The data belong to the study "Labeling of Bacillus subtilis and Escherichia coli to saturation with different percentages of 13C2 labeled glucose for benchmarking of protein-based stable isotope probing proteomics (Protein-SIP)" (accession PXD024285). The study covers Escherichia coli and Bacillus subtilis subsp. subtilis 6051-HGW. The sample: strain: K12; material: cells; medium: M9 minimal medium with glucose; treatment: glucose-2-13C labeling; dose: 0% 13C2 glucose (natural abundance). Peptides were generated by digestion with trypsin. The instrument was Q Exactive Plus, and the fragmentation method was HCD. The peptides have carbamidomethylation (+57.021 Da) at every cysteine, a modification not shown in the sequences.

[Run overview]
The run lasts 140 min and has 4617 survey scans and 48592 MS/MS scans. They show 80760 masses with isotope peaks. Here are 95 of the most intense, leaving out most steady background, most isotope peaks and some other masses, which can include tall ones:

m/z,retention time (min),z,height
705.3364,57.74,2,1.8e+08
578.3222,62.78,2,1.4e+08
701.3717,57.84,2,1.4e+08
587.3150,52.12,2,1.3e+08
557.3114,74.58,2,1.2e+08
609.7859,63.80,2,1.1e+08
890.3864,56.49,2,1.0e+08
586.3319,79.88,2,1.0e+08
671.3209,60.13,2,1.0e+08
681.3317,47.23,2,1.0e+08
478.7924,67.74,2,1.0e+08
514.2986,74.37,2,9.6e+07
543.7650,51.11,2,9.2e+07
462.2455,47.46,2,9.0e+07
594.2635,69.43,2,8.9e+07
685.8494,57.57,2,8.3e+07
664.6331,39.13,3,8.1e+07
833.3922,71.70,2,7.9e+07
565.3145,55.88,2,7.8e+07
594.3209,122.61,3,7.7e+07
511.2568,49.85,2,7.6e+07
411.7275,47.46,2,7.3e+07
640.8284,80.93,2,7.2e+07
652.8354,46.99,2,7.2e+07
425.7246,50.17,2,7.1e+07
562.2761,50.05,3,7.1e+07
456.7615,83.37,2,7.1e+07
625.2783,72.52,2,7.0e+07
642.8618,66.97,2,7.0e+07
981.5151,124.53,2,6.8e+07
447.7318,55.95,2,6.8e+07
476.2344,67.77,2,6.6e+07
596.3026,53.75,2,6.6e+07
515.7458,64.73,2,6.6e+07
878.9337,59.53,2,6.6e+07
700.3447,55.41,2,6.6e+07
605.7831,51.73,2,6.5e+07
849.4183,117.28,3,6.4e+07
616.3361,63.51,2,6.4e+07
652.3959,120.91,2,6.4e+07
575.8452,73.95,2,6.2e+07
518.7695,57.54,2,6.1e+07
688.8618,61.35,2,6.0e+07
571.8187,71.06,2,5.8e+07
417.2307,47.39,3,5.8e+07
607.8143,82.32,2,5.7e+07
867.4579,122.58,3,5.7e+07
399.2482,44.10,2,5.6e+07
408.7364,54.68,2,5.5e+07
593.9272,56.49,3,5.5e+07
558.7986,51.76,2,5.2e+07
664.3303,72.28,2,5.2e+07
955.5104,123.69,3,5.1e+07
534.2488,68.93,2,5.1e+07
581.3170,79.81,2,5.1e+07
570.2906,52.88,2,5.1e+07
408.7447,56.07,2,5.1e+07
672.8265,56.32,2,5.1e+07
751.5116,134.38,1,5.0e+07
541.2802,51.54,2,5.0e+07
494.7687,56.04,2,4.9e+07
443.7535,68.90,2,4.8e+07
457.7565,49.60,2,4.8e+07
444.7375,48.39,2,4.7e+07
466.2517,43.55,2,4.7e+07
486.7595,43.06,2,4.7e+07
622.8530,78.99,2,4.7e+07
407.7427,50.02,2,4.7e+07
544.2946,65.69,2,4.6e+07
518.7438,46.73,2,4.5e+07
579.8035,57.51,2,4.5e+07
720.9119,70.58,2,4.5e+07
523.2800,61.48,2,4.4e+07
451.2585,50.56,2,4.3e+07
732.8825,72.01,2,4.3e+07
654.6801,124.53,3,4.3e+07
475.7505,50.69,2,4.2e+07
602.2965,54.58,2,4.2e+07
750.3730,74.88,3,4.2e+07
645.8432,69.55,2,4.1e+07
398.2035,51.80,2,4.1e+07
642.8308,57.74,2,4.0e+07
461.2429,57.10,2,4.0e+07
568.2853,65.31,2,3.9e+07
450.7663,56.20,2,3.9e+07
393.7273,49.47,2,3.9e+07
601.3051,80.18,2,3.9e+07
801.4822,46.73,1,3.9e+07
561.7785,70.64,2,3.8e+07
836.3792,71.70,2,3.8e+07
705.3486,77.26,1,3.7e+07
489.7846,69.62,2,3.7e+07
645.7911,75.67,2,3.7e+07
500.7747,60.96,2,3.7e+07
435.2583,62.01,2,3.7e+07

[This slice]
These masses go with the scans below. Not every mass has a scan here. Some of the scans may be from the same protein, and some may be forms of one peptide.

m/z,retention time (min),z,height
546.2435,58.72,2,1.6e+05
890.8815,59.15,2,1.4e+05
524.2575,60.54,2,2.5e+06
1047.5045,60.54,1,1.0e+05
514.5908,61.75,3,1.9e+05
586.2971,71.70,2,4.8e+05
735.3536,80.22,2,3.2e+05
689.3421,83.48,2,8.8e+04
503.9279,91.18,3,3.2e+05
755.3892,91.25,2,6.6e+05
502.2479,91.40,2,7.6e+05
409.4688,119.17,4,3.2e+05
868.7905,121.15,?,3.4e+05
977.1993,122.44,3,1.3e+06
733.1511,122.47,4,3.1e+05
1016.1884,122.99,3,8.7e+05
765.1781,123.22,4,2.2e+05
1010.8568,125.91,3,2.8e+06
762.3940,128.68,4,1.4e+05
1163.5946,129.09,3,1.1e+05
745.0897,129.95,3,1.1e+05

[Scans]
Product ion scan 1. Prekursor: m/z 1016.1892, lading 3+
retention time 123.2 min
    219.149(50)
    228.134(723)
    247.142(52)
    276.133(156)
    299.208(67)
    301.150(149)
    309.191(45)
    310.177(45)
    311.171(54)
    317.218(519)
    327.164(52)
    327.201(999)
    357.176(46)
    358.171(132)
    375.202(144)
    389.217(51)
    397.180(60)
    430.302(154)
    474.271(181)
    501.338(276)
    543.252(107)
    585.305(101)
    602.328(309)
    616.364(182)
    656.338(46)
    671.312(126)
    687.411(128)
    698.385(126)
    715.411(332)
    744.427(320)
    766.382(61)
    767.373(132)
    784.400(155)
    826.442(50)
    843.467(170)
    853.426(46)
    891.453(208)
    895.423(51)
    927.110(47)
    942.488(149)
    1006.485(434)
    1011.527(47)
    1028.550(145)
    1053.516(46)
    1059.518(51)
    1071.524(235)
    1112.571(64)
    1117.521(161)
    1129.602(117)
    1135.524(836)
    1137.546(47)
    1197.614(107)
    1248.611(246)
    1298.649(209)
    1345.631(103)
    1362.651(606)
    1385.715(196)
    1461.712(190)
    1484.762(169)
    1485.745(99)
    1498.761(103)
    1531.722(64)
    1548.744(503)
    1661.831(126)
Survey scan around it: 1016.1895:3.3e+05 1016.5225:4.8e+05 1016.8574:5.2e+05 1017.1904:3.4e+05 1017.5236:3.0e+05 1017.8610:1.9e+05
First choice: NLVFQIGANATQQISVNIEDM[+15.9949]GADALGIK [secure]
Source protein: Flagellin (hag, P02968, Bacillus subtilis)
Assigned peaks:
mz,ion
327.20,b3
1135.52,y11
228.13,b2
1362.65,y13
317.22,y3
1548.74,y15
1006.49,y10
715.41,b6
744.43,y8
602.33,b5
501.34,y5
1248.61,y12
1071.52,y11-CH4SO
1298.65,y13-CH4SO
891.45,y9
1385.72,b13
1461.71,y14
616.36,y6
474.27,b4
843.47,b8
1484.76,y15-CH4SO
1117.52,y11-H2O
276.13,FQ internal
430.30,y4
301.15,ATQ internal
942.49,y10-CH4SO
1028.55,b10
375.20,VFQ internal
358.17,TQQ internal
698.39,b6-NH3
1661.83,y16
1129.60,b11
1345.63,y13-NH3
585.31,b5-NH3
299.21,a3
1531.72,y15-NH3
1112.57,b11-NH3
247.14,VF internal
389.22,FQI internal
826.44,b8-NH3
219.15,VF-CO internal
1011.53,b10-NH3
357.18,NIE internal
309.19,b3-H2O
310.18,b3-NH3

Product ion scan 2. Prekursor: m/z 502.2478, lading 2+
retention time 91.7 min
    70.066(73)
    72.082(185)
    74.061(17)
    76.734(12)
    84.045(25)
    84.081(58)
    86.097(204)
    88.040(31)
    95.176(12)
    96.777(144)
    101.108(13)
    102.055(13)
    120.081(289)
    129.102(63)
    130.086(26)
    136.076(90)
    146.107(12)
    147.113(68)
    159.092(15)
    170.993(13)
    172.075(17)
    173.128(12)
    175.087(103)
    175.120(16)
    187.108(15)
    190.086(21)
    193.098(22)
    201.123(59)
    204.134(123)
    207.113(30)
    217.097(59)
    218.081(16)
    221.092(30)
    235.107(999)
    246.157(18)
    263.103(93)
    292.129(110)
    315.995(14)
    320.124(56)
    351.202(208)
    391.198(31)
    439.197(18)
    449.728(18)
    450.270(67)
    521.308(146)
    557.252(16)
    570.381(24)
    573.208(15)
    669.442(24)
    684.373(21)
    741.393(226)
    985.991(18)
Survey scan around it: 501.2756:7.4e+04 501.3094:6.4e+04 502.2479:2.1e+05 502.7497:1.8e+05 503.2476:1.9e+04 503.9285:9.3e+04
First choice: DFGYAVFGK [secure]
Source protein: Peptidyl-prolyl cis-trans isomerase A (ppiA, P0AFL5)
Assigned peaks:
mz,ion
235.11,a2
120.08,F immonium
741.39,y7
351.20,y3
72.08,V immonium
521.31,y5
204.13,y2
292.13,a3
263.10,b2
136.08,Y immonium
147.11,y1
450.27,y4
129.10,y1-H2O
84.08,K-NH3 immonium
320.12,b3
88.04,a1
391.20,GYAV internal
221.09,GY internal
130.09,y1-NH3
193.10,GY-CO internal
684.37,y6
439.20,FGYA internal
187.11,y2-NH3
101.11,K immonium

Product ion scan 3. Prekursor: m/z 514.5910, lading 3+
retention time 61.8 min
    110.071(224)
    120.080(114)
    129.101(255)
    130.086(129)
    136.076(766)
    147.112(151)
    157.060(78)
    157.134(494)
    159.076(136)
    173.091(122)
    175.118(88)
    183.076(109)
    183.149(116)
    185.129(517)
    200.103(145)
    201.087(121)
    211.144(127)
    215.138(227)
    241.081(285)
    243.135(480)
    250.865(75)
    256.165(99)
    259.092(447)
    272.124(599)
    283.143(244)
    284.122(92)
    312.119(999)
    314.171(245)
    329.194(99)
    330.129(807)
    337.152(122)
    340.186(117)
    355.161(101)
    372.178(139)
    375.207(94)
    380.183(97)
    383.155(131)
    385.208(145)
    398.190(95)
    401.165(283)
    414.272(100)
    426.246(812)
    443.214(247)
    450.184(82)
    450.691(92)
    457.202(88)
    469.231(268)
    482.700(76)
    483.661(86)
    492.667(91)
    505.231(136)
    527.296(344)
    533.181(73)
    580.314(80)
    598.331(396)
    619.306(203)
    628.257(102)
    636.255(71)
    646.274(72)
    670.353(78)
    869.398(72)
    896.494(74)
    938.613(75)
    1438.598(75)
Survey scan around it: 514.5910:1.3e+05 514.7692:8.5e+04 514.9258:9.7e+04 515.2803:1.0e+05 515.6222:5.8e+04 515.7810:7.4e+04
First choice: SDNDTIVAQATPPGR [secure]
Source protein: tRNA modification GTPase MnmE (mnmE, Q8XB41)
Assigned peaks:
mz,ion
426.25,y4
598.33,y6
527.30,y5
628.26,b6-H2O
329.19,y3
175.12,y1
580.31,y6-H2O
670.35,y13 2+
896.49,y9
533.18,b5
646.27,b6

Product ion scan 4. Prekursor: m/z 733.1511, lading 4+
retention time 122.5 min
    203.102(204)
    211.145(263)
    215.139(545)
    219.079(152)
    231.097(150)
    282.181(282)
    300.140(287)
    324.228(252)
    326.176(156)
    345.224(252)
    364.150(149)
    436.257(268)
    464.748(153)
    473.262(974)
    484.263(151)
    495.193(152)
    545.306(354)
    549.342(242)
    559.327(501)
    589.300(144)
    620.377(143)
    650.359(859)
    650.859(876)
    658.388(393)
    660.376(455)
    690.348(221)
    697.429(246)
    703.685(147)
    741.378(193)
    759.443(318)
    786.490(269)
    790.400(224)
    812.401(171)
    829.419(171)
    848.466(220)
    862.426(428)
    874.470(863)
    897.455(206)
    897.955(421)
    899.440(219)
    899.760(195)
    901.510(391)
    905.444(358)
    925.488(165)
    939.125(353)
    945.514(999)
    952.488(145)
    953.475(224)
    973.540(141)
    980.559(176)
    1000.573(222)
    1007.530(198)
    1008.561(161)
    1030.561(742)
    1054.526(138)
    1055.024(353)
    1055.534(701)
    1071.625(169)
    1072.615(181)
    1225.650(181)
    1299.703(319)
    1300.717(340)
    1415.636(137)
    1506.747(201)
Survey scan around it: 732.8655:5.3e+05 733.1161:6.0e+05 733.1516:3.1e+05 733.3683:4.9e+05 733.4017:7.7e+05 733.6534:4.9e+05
First choice: MAPALLTGNTIVIKPSEFTPNNAIAFAK [probable]
Source protein: Lactaldehyde dehydrogenase (aldA, P25553)
Assigned peaks:
mz,ion
945.51,y9
473.26,y9 2+
874.47,y16 2+
300.14,b3
282.18,PAL internal
436.26,y4
549.34,y5
953.48,b10-NH3
848.47,y8
1506.75,y14
980.56,y18 2+
464.75,y9-NH3 2+
484.26,b5
364.15,SEF internal
952.49,b10-H2O
620.38,y6
Likely also present: ITESEFLWQHNQDPMAVDKLAEGIR [z=4] - b2 215.14, y3 345.22, y5 545.31, y6 658.39, y7 786.49, y8 901.51, y10 1071.63

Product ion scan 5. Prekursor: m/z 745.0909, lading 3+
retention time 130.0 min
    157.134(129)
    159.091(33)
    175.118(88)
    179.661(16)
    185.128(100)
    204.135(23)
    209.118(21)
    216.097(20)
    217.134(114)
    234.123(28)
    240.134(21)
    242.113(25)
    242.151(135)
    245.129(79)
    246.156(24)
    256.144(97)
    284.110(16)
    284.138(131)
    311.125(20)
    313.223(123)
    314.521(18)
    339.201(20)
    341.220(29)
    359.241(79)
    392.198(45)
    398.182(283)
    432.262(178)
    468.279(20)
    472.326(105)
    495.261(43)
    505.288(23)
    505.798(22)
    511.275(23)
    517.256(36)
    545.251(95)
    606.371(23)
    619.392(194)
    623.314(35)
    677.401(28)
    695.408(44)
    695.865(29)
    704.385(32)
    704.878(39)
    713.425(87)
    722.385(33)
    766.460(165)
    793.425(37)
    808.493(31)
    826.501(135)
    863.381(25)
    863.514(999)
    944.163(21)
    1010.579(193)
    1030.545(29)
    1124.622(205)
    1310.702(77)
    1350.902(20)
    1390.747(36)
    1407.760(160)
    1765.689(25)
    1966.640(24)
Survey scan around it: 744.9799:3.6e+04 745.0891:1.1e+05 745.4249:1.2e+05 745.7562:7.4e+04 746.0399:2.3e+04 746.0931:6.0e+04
First choice: ALGVTTGILPWNFPFFLIAR [secure]
Source protein: Lactaldehyde dehydrogenase (aldA, P25553)
Assigned peaks:
mz,ion
863.51,y7
398.18,PWN internal
1124.62,y9
619.39,y5
1010.58,y8
432.26,y7 2+
766.46,y6
1407.76,y11
242.15,b3
826.50,b9
284.14,PW internal
157.13,a2
313.22,a4
217.13,FP-CO internal
472.33,y4
185.13,b2
256.14,PW-CO internal
545.25,PWNF internal
175.12,y1
713.43,b8
359.24,y3
245.13,FP internal
1310.70,y10
392.20,FPF internal
695.41,b8-H2O
1390.75,y11-NH3
159.09,W immonium
704.39,y11 2+
808.49,b9-H2O
341.22,b4
695.87,y11-NH3 2+
246.16,y2
505.80,y8 2+

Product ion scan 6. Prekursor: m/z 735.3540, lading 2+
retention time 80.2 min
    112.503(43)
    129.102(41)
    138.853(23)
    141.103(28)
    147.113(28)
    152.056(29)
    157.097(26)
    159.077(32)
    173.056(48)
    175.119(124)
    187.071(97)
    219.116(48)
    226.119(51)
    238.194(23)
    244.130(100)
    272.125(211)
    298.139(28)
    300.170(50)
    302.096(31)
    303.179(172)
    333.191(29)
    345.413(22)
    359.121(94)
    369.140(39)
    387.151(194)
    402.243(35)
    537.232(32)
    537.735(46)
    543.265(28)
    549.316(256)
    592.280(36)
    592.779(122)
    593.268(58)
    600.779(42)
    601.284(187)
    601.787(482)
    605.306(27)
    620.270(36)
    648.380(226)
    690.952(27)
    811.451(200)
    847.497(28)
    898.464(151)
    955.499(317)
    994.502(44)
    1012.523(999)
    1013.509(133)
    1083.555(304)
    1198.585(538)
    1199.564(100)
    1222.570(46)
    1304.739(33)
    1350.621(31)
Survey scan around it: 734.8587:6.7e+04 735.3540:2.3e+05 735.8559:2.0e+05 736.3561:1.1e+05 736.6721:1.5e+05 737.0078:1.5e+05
First choice: DGVDAGGSYVFVQR [secure]
Source protein: Dye-decolorizing peroxidase YfeX (yfeX, Q8XBI9)
Assigned peaks:
mz,ion
1012.52,y9
1198.59,y11
955.50,y8
1083.56,y10
549.32,y4
648.38,y5
272.13,b3
811.45,y6
387.15,b4
303.18,y2
175.12,y1
244.13,a3
187.07,DA internal
173.06,b2
994.50,y9-H2O
129.10,GV-CO internal
369.14,b4-H2O
402.24,y3
159.08,DA-CO internal
157.10,GV internal

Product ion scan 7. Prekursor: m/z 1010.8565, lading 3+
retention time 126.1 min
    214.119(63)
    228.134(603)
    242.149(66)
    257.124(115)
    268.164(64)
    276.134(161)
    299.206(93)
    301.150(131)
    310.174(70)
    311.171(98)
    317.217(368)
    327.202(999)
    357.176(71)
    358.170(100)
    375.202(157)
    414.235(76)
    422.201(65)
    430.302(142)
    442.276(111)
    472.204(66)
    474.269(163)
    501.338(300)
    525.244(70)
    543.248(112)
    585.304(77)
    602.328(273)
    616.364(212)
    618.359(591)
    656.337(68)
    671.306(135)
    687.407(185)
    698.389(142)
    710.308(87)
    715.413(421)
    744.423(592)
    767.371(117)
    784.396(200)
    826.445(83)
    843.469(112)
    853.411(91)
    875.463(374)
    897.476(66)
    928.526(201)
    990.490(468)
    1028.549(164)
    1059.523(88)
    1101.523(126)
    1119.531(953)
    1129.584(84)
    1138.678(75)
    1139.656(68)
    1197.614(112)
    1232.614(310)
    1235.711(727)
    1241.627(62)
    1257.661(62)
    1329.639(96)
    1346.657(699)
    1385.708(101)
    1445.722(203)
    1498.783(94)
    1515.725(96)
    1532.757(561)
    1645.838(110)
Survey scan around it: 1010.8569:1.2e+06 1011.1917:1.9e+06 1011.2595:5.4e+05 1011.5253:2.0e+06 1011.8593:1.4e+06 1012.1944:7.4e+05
Relative to scan 1, this peptide measures about 16.00 Da lighter. Shared peaks include scan 1's b8, b10, b13, y3, y4, y5, y6 and y8. Moved by the same mass: that scan's y9 to 875.46, y10 to 990.49, y11 to 1119.53, y12 to 1232.61, y13 to 1346.66.
First choice: NLVFQIGANATQQISVNIEDMGADALGIK [secure]
Source protein: Flagellin (hag, P02968, Bacillus subtilis)
Assigned peaks:
mz,ion
327.20,b3
1119.53,y11
1346.66,y13
228.13,b2
744.42,y8
1532.76,y15
990.49,y10
715.41,b6
875.46,y9
317.22,y3
1232.61,y12
501.34,y5
602.33,b5
616.36,y6
1445.72,y14
687.41,y7
1028.55,b10
474.27,b4
276.13,FQ internal
375.20,VFQ internal
698.39,b6-NH3
430.30,y4
301.15,ATQ internal
1101.52,y11-H2O
257.12,QQ internal
843.47,b8
1645.84,y16
1385.71,b13
358.17,TQQ internal
1329.64,y13-NH3
1515.73,y15-NH3
1498.78,b14
299.21,a3
826.45,b8-NH3
585.30,b5-NH3
414.24,ISVN internal
357.18,NIE internal
310.17,b3-NH3
242.15,QI internal
472.20,NIED internal
214.12,VN internal
1257.66,b12

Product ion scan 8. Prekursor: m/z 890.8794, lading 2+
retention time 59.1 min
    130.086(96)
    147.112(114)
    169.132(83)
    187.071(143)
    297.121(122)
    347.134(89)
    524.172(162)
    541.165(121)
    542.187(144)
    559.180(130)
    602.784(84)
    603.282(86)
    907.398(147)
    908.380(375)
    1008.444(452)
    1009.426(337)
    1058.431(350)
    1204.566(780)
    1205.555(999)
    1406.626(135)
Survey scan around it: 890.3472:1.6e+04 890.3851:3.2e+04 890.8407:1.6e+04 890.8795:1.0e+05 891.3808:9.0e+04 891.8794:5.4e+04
First choice: none found

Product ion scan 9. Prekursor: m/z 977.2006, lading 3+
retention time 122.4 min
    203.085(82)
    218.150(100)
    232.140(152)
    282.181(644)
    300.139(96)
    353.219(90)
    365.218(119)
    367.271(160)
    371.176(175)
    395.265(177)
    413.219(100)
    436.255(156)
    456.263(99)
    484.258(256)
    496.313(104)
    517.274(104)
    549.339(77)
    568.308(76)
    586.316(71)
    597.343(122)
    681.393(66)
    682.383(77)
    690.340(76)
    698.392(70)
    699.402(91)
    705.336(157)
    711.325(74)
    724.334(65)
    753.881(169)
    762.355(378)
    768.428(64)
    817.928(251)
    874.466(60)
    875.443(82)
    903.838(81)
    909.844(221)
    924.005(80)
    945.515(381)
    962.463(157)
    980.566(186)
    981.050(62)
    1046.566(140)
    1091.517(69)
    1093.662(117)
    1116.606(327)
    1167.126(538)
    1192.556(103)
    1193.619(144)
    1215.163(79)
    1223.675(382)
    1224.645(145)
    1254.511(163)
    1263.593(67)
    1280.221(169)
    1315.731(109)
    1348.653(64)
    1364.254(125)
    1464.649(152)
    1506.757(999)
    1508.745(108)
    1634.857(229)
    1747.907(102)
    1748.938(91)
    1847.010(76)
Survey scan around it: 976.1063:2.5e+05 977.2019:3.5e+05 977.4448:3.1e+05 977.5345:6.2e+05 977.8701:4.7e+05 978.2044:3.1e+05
Same neutral mass as scan 4, in a different charge state and at about the same time. Recurring here: that scan's b3, b5, y4, y5, y9, y14 and y16 2+.
First choice: MAPALLTGNTIVIKPSEFTPNNAIAFAK [secure]
Source protein: Lactaldehyde dehydrogenase (aldA, P25553)
Assigned peaks:
mz,ion
1506.76,y14
282.18,PAL internal
1167.13,y22 2+
1223.68,y23 2+
945.52,y9
1116.61,y21 2+
484.26,b5
817.93,y15 2+
1634.86,y15
909.84,y26 3+
395.27,PALL internal
371.18,b4
1280.22,y24 2+
753.88,y14 2+
436.26,y4
1193.62,y11
1046.57,y10
1364.25,y26 2+
597.34,b6
365.22,y3
1315.73,y25 2+
496.31,PALLT internal
218.15,y2
456.26,a5
300.14,b3
353.22,APAL internal
203.09,b2
924.01,y17 2+
1215.16,y23-NH3 2+
549.34,y5
1847.01,y17
698.39,b7
874.47,y16 2+

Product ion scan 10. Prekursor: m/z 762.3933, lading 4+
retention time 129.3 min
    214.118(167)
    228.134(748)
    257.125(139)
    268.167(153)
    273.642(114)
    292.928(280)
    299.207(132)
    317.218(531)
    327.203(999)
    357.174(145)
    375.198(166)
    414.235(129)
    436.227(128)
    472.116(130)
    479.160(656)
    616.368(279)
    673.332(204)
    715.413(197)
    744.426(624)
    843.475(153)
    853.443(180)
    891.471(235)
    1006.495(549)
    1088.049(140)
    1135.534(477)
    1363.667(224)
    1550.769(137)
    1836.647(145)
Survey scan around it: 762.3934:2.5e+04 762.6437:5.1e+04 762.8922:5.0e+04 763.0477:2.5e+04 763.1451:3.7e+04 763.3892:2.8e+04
The same neutral mass as scan 1, at another charge, but 6 min later. Recurring here: that scan's b6, b8, y3, y6, y8, y9, y10 and y11.
First choice: NLVFQIGANATQQISVNIEDM[+15.9949]GADALGIK [probable]
Source protein: Flagellin (hag, P02968, Bacillus subtilis)
Assigned peaks:
mz,ion
327.20,b3
228.13,b2
744.43,y8
1006.50,y10
317.22,y3
1135.53,y11
616.37,y6
891.47,y9
673.33,y13-NH3 2+
715.41,b6
214.12,VN internal
843.48,b8
257.13,QQ internal
299.21,a3
414.24,ISVN internal

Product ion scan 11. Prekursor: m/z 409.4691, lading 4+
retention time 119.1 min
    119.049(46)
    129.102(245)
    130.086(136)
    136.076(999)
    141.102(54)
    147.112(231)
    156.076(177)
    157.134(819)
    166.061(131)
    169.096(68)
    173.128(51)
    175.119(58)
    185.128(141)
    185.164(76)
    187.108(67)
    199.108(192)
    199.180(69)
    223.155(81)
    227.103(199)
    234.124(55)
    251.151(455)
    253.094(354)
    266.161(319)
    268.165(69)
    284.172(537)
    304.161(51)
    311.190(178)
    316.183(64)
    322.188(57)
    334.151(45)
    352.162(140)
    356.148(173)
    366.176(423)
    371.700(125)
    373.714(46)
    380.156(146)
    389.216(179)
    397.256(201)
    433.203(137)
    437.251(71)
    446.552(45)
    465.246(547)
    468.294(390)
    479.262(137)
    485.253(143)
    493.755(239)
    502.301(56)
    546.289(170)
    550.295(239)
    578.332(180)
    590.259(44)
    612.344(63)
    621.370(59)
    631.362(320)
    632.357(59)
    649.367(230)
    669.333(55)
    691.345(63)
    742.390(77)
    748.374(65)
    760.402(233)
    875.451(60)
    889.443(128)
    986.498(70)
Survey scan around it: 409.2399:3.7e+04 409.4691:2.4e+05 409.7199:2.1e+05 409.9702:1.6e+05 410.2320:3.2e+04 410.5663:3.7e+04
First choice: ALIHDVPEEYAIHK [secure]
Source protein: D-alanyl-D-alanine carboxypeptidase DacC (dacC, P08506)
Assigned peaks:
mz,ion
136.08,Y immonium
157.13,a2
465.25,IHDV internal
284.17,y2
251.15,IH internal
366.18,IHD internal
468.29,y4
253.09,HD internal
631.36,y5
266.16,y2-H2O
129.10,y1-H2O
550.30,b5
493.76,y8 2+
760.40,y6
147.11,y1
649.37,b6
397.26,y3
227.10,PE internal
199.11,PE-CO internal
356.15,PEE internal
485.25,YAIH internal
185.13,b2
352.16,HDV internal
479.26,LIHD internal
130.09,y1-NH3
889.44,y7
371.70,y6-H2O 2+
223.16,IH-CO internal
742.39,y6-H2O
986.50,y8
316.18,y5 2+
875.45,b8
621.37,a6
322.19,AIH internal
669.33,y11 2+
373.71,b7 2+
446.55,y11 3+

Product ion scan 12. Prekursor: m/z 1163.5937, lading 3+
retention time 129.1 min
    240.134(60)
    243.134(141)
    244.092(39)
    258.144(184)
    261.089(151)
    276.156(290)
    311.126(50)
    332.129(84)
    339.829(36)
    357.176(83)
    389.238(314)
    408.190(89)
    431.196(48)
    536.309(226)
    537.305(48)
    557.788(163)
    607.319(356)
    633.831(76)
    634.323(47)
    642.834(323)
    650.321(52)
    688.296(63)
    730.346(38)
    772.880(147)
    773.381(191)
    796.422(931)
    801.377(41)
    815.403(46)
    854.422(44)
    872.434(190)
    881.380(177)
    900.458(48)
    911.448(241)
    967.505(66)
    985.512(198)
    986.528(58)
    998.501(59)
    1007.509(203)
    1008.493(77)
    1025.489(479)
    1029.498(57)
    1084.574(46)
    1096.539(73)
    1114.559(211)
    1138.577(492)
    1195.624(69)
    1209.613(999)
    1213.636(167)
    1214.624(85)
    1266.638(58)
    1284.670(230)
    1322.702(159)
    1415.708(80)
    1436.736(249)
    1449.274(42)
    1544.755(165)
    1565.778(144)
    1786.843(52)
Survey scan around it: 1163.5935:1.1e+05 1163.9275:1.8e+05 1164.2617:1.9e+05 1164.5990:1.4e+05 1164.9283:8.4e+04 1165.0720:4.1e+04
First choice: no reliable match

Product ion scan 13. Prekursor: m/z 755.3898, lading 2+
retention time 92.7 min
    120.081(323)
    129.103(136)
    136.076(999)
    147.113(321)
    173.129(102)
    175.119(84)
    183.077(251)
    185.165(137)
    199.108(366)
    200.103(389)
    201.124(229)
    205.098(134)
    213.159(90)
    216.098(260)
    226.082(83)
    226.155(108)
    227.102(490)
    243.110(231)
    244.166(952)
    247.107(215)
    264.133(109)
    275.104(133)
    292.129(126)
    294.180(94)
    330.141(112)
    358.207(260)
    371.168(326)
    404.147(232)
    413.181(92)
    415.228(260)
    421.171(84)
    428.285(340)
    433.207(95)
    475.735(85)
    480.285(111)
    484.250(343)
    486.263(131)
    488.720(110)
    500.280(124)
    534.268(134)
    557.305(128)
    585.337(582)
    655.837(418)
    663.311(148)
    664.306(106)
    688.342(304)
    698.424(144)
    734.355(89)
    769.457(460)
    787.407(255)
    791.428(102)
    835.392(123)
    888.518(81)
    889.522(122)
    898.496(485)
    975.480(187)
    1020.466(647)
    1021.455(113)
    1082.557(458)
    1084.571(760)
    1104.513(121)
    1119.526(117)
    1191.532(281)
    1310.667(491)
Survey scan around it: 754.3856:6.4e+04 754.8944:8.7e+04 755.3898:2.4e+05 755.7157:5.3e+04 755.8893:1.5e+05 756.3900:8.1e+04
First choice: AQPEWEALPAIER [secure]
Source protein: Lactaldehyde dehydrogenase (aldA, P25553)
Assigned peaks:
mz,ion
1084.57,y9
585.34,y5
1310.67,y11
898.50,y8
769.46,y7
655.84,y11 2+
200.10,b2
183.08,b2-NH3
698.42,y6
413.18,PEW internal
175.12,y1

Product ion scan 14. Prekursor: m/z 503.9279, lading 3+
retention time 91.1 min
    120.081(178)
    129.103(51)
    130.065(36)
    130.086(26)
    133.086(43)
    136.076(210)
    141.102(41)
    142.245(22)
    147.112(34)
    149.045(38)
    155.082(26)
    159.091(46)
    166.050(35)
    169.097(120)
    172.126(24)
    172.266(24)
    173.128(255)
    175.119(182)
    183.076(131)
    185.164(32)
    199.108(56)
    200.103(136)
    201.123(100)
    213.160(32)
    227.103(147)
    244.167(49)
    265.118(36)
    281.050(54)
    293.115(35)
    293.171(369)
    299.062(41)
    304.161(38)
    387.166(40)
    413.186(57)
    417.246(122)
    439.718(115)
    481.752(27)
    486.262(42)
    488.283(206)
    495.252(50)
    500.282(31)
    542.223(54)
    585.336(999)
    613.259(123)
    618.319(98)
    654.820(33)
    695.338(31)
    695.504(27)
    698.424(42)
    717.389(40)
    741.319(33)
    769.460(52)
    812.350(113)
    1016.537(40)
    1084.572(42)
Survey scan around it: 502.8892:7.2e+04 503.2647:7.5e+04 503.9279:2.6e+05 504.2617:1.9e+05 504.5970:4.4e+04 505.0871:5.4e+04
Same neutral mass as scan 13, in a different charge state, but 2 min earlier. The peaks in common include scan 13's b2, y1, y5, y6, y7 and y9.
First choice: AQPEWEALPAIER [secure]
Source protein: Lactaldehyde dehydrogenase (aldA, P25553)
Assigned peaks:
mz,ion
585.34,y5
293.17,y5 2+
488.28,y4
175.12,y1
227.10,PE internal
200.10,b2
183.08,b2-NH3
613.26,PEWEA internal
417.25,y3
169.10,PA internal
812.35,b7
199.11,PE-CO internal
542.22,PEWE internal
769.46,y7
159.09,W immonium
1084.57,y9
698.42,y6
141.10,PA-CO internal
387.17,WEA internal
304.16,y2
741.32,b6

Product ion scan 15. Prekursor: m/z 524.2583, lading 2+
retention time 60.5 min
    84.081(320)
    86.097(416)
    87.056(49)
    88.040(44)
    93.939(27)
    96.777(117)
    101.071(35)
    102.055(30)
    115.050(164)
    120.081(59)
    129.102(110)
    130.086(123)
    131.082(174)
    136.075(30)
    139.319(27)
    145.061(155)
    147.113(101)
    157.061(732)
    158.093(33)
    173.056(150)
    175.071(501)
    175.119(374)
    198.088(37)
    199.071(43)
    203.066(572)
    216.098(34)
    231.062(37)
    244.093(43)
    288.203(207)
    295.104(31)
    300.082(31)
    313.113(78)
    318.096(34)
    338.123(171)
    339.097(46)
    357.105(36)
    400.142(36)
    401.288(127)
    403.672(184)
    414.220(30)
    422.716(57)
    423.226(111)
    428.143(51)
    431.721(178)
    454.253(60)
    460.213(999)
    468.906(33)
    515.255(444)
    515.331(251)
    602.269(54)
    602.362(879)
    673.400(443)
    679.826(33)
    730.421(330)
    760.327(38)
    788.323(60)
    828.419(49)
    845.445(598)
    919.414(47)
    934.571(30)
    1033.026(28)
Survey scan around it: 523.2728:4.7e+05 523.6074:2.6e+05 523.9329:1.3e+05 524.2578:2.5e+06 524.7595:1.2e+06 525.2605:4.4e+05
First choice: DSDGVAGWIK [probable]; or DSDGAVGWIK [outside chance]
The peaks leave doubt about the order of one residue pair.
Source protein: Penicillin-binding protein 1B (mrcB, P02919)
Assigned peaks (best match):
mz,ion
845.45,y8
203.07,b2
175.07,a2
515.26,p-H2O 2+
673.40,y6
86.10,L/I immonium
730.42,y7
84.08,K-NH3 immonium
130.09,y1-NH3
423.23,y8 2+
129.10,y1-H2O
147.11,y1
788.32,b8
828.42,y8-NH3
88.04,a1
760.33,a8
357.11,b4-H2O
318.10,b3
300.08,b3-H2O
414.22,y8-H2O 2+

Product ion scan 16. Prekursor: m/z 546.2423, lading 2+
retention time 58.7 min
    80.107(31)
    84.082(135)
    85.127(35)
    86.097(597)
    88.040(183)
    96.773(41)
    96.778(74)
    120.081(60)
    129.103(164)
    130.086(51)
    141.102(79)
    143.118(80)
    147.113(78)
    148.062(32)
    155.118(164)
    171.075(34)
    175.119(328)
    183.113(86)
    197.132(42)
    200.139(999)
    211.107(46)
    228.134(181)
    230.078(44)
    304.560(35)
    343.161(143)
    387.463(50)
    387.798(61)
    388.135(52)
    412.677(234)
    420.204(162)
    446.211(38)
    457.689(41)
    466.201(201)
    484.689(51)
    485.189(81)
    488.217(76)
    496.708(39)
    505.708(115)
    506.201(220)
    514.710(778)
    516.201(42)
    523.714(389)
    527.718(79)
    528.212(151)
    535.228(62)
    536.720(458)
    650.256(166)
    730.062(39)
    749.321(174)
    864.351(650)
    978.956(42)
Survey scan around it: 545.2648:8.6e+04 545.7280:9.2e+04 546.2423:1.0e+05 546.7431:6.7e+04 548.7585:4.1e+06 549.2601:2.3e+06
First choice: NIDVDDMNR [secure]
Source protein: Tyrosine recombinase XerC (xerC, P0A8P6)
Assigned peaks:
mz,ion
200.14,a2
864.35,y7
86.10,L/I immonium
175.12,y1
88.04,D immonium
228.13,b2
749.32,y6
650.26,y5
420.20,y3
343.16,b3
535.23,y4
211.11,b2-NH3

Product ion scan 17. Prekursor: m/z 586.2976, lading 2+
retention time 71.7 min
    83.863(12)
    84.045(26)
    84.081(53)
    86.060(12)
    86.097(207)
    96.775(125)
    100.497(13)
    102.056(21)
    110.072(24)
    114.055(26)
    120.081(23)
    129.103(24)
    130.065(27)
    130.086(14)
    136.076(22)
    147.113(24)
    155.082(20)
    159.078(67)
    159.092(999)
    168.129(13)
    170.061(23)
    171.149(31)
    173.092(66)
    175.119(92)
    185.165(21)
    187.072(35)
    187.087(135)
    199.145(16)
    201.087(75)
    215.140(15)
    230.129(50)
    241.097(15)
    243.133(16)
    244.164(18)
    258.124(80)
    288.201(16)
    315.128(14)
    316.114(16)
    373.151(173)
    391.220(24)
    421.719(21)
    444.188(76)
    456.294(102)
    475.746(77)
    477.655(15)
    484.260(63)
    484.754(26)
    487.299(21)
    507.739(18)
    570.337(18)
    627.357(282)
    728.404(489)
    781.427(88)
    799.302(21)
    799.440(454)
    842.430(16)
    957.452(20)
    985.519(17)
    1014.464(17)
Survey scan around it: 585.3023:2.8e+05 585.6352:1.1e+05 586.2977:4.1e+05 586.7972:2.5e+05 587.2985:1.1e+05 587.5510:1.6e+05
First choice: DAWATGNPALR [secure]
Source protein: D-alanyl-D-alanine carboxypeptidase DacC (dacC, P08506)
Assigned peaks:
mz,ion
159.09,W immonium
728.40,y7
799.44,y8
627.36,y6
86.10,L/I immonium
373.15,b3
456.29,y4
175.12,y1
781.43,y8-H2O
258.12,AW internal
444.19,b4
159.08,a2
173.09,AT internal
484.26,y9-H2O 2+
230.13,AW-CO internal
187.07,b2
484.75,y9-NH3 2+
391.22,y8-H2O 2+
155.08,AT-H2O internal
570.34,y5
985.52,y9
288.20,y2

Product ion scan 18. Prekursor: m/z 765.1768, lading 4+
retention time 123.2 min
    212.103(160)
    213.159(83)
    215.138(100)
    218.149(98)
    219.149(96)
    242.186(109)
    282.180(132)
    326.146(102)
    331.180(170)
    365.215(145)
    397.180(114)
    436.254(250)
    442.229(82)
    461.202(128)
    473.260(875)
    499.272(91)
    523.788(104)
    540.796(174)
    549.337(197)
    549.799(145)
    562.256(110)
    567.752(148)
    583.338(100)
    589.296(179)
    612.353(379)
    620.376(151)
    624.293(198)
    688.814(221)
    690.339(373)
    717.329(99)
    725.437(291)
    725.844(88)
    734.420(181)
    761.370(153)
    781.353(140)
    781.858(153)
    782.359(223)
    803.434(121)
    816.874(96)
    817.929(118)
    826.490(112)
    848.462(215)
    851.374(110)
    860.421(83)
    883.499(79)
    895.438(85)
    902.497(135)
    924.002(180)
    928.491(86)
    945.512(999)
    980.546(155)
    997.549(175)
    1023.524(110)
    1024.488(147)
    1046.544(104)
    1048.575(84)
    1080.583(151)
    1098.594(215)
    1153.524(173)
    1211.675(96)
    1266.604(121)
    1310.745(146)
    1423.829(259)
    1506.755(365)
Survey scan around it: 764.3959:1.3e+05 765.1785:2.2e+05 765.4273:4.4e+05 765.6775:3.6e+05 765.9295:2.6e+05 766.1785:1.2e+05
Compared with scan 9, this peptide measures about 128.10 Da heavier. Recurring here: scan 9's y2, y3, y4, y5, y9, y14, y15 2+ and y17 2+. Moved by the same mass: that scan's b2 to 331.18 (b3 here), b4 to 499.27 (b5 here), b5 to 612.35 (b6 here), b6 to 725.44 (b7 here), b7 to 826.49 (b8 here).
First choice: KMAPALLTGNTIVIKPSEFTPNNAIAFAK [secure]
Source protein: Lactaldehyde dehydrogenase (aldA, P25553)
Assigned peaks:
mz,ion
945.51,y9
473.26,y9 2+
612.35,b6
1506.76,y14
725.44,b7
1423.83,b14
436.25,y4
848.46,y8
1098.59,b11
549.34,y5
734.42,y7
924.00,y17 2+
997.55,b10
540.80,b11-H2O 2+
331.18,b3
212.10,PN internal
980.55,y18 2+
1080.58,b11-H2O
620.38,y6
1310.75,b13
365.22,y3
549.80,b11 2+
282.18,PAL internal
461.20,PSEF internal
817.93,y15 2+
397.18,PNNA internal
826.49,b8
242.19,IK internal
523.79,y10 2+
326.15,PNN internal
215.14,LT internal
218.15,y2
1211.68,b12
499.27,b5
928.49,y9-NH3
1048.58,b20-NH3 2+
213.16,IV internal
442.23,KPSE internal
883.50,b9
Likely also present: HMTADAAAHEVIEGQASALEELDDEYLK [z=4] - y6 782.36, y7 895.44, y9 1153.52, y10 1266.60

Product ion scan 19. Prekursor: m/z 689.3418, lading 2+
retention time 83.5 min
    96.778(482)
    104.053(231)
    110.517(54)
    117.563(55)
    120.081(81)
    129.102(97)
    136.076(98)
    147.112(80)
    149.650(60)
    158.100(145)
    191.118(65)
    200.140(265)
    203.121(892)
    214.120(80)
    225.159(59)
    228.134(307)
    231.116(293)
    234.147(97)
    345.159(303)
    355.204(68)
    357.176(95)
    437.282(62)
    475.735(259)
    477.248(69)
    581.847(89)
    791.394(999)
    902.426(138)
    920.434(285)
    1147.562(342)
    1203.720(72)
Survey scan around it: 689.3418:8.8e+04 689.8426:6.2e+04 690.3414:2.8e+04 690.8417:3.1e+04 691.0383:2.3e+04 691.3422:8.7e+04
First choice: MVNLEPDMTISK [secure]
Source protein: Penicillin-binding protein 1B (mrcB, P02919)
Assigned peaks:
mz,ion
791.39,y7
203.12,a2
1147.56,y10
228.13,NL internal
345.16,b3
231.12,b2
920.43,y8
200.14,NL-CO internal
104.05,M immonium
902.43,y8-H2O
129.10,y1-H2O
234.15,y2
357.18,NLE internal
214.12,VN internal
147.11,y1

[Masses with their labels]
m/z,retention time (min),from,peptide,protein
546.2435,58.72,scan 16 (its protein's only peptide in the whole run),NIDVDDMNR,xerC (rests on one peptide)
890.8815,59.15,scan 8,unassigned,-
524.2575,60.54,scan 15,DSDGVAGWIK,mrcB
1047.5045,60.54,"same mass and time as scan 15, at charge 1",DSDGVAGWIK,mrcB
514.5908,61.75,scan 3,SDNDTIVAQATPPGR,mnmE
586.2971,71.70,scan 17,DAWATGNPALR,dacC
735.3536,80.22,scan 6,DGVDAGGSYVFVQR,yfeX
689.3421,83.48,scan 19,MVNLEPDMTISK,mrcB
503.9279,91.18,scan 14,AQPEWEALPAIER,aldA
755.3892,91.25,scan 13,AQPEWEALPAIER,aldA
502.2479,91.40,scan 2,DFGYAVFGK,ppiA
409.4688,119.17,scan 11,ALIHDVPEEYAIHK,dacC
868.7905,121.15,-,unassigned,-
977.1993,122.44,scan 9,MAPALLTGNTIVIKPSEFTPNNAIAFAK,aldA
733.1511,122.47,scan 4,MAPALLTGNTIVIKPSEFTPNNAIAFAK,aldA
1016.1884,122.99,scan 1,NLVFQIGANATQQISVNIEDM[+15.9949]GADALGIK,hag
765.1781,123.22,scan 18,KMAPALLTGNTIVIKPSEFTPNNAIAFAK,aldA
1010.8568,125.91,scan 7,NLVFQIGANATQQISVNIEDMGADALGIK,hag
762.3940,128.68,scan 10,NLVFQIGANATQQISVNIEDM[+15.9949]GADALGIK,hag
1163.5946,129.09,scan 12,unassigned,-
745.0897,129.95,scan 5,ALGVTTGILPWNFPFFLIAR,aldA

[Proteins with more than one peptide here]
- Scans 4, 5, 9, 13, 14 and 18: 4 peptides of Lactaldehyde dehydrogenase (aldA, P25553). These scans cover residues 56-68 and 142-190 of its 479 residues.
- Scans 11 and 17: 2 peptides of D-alanyl-D-alanine carboxypeptidase DacC (dacC, P08506). These scans cover residues 96-106 and 193-206 of its 400 residues.
- Scans 15 and 19: 2 peptides of Penicillin-binding protein 1B (mrcB, P02919). These scans cover residues 110-121 and 829-838 of its 844 residues.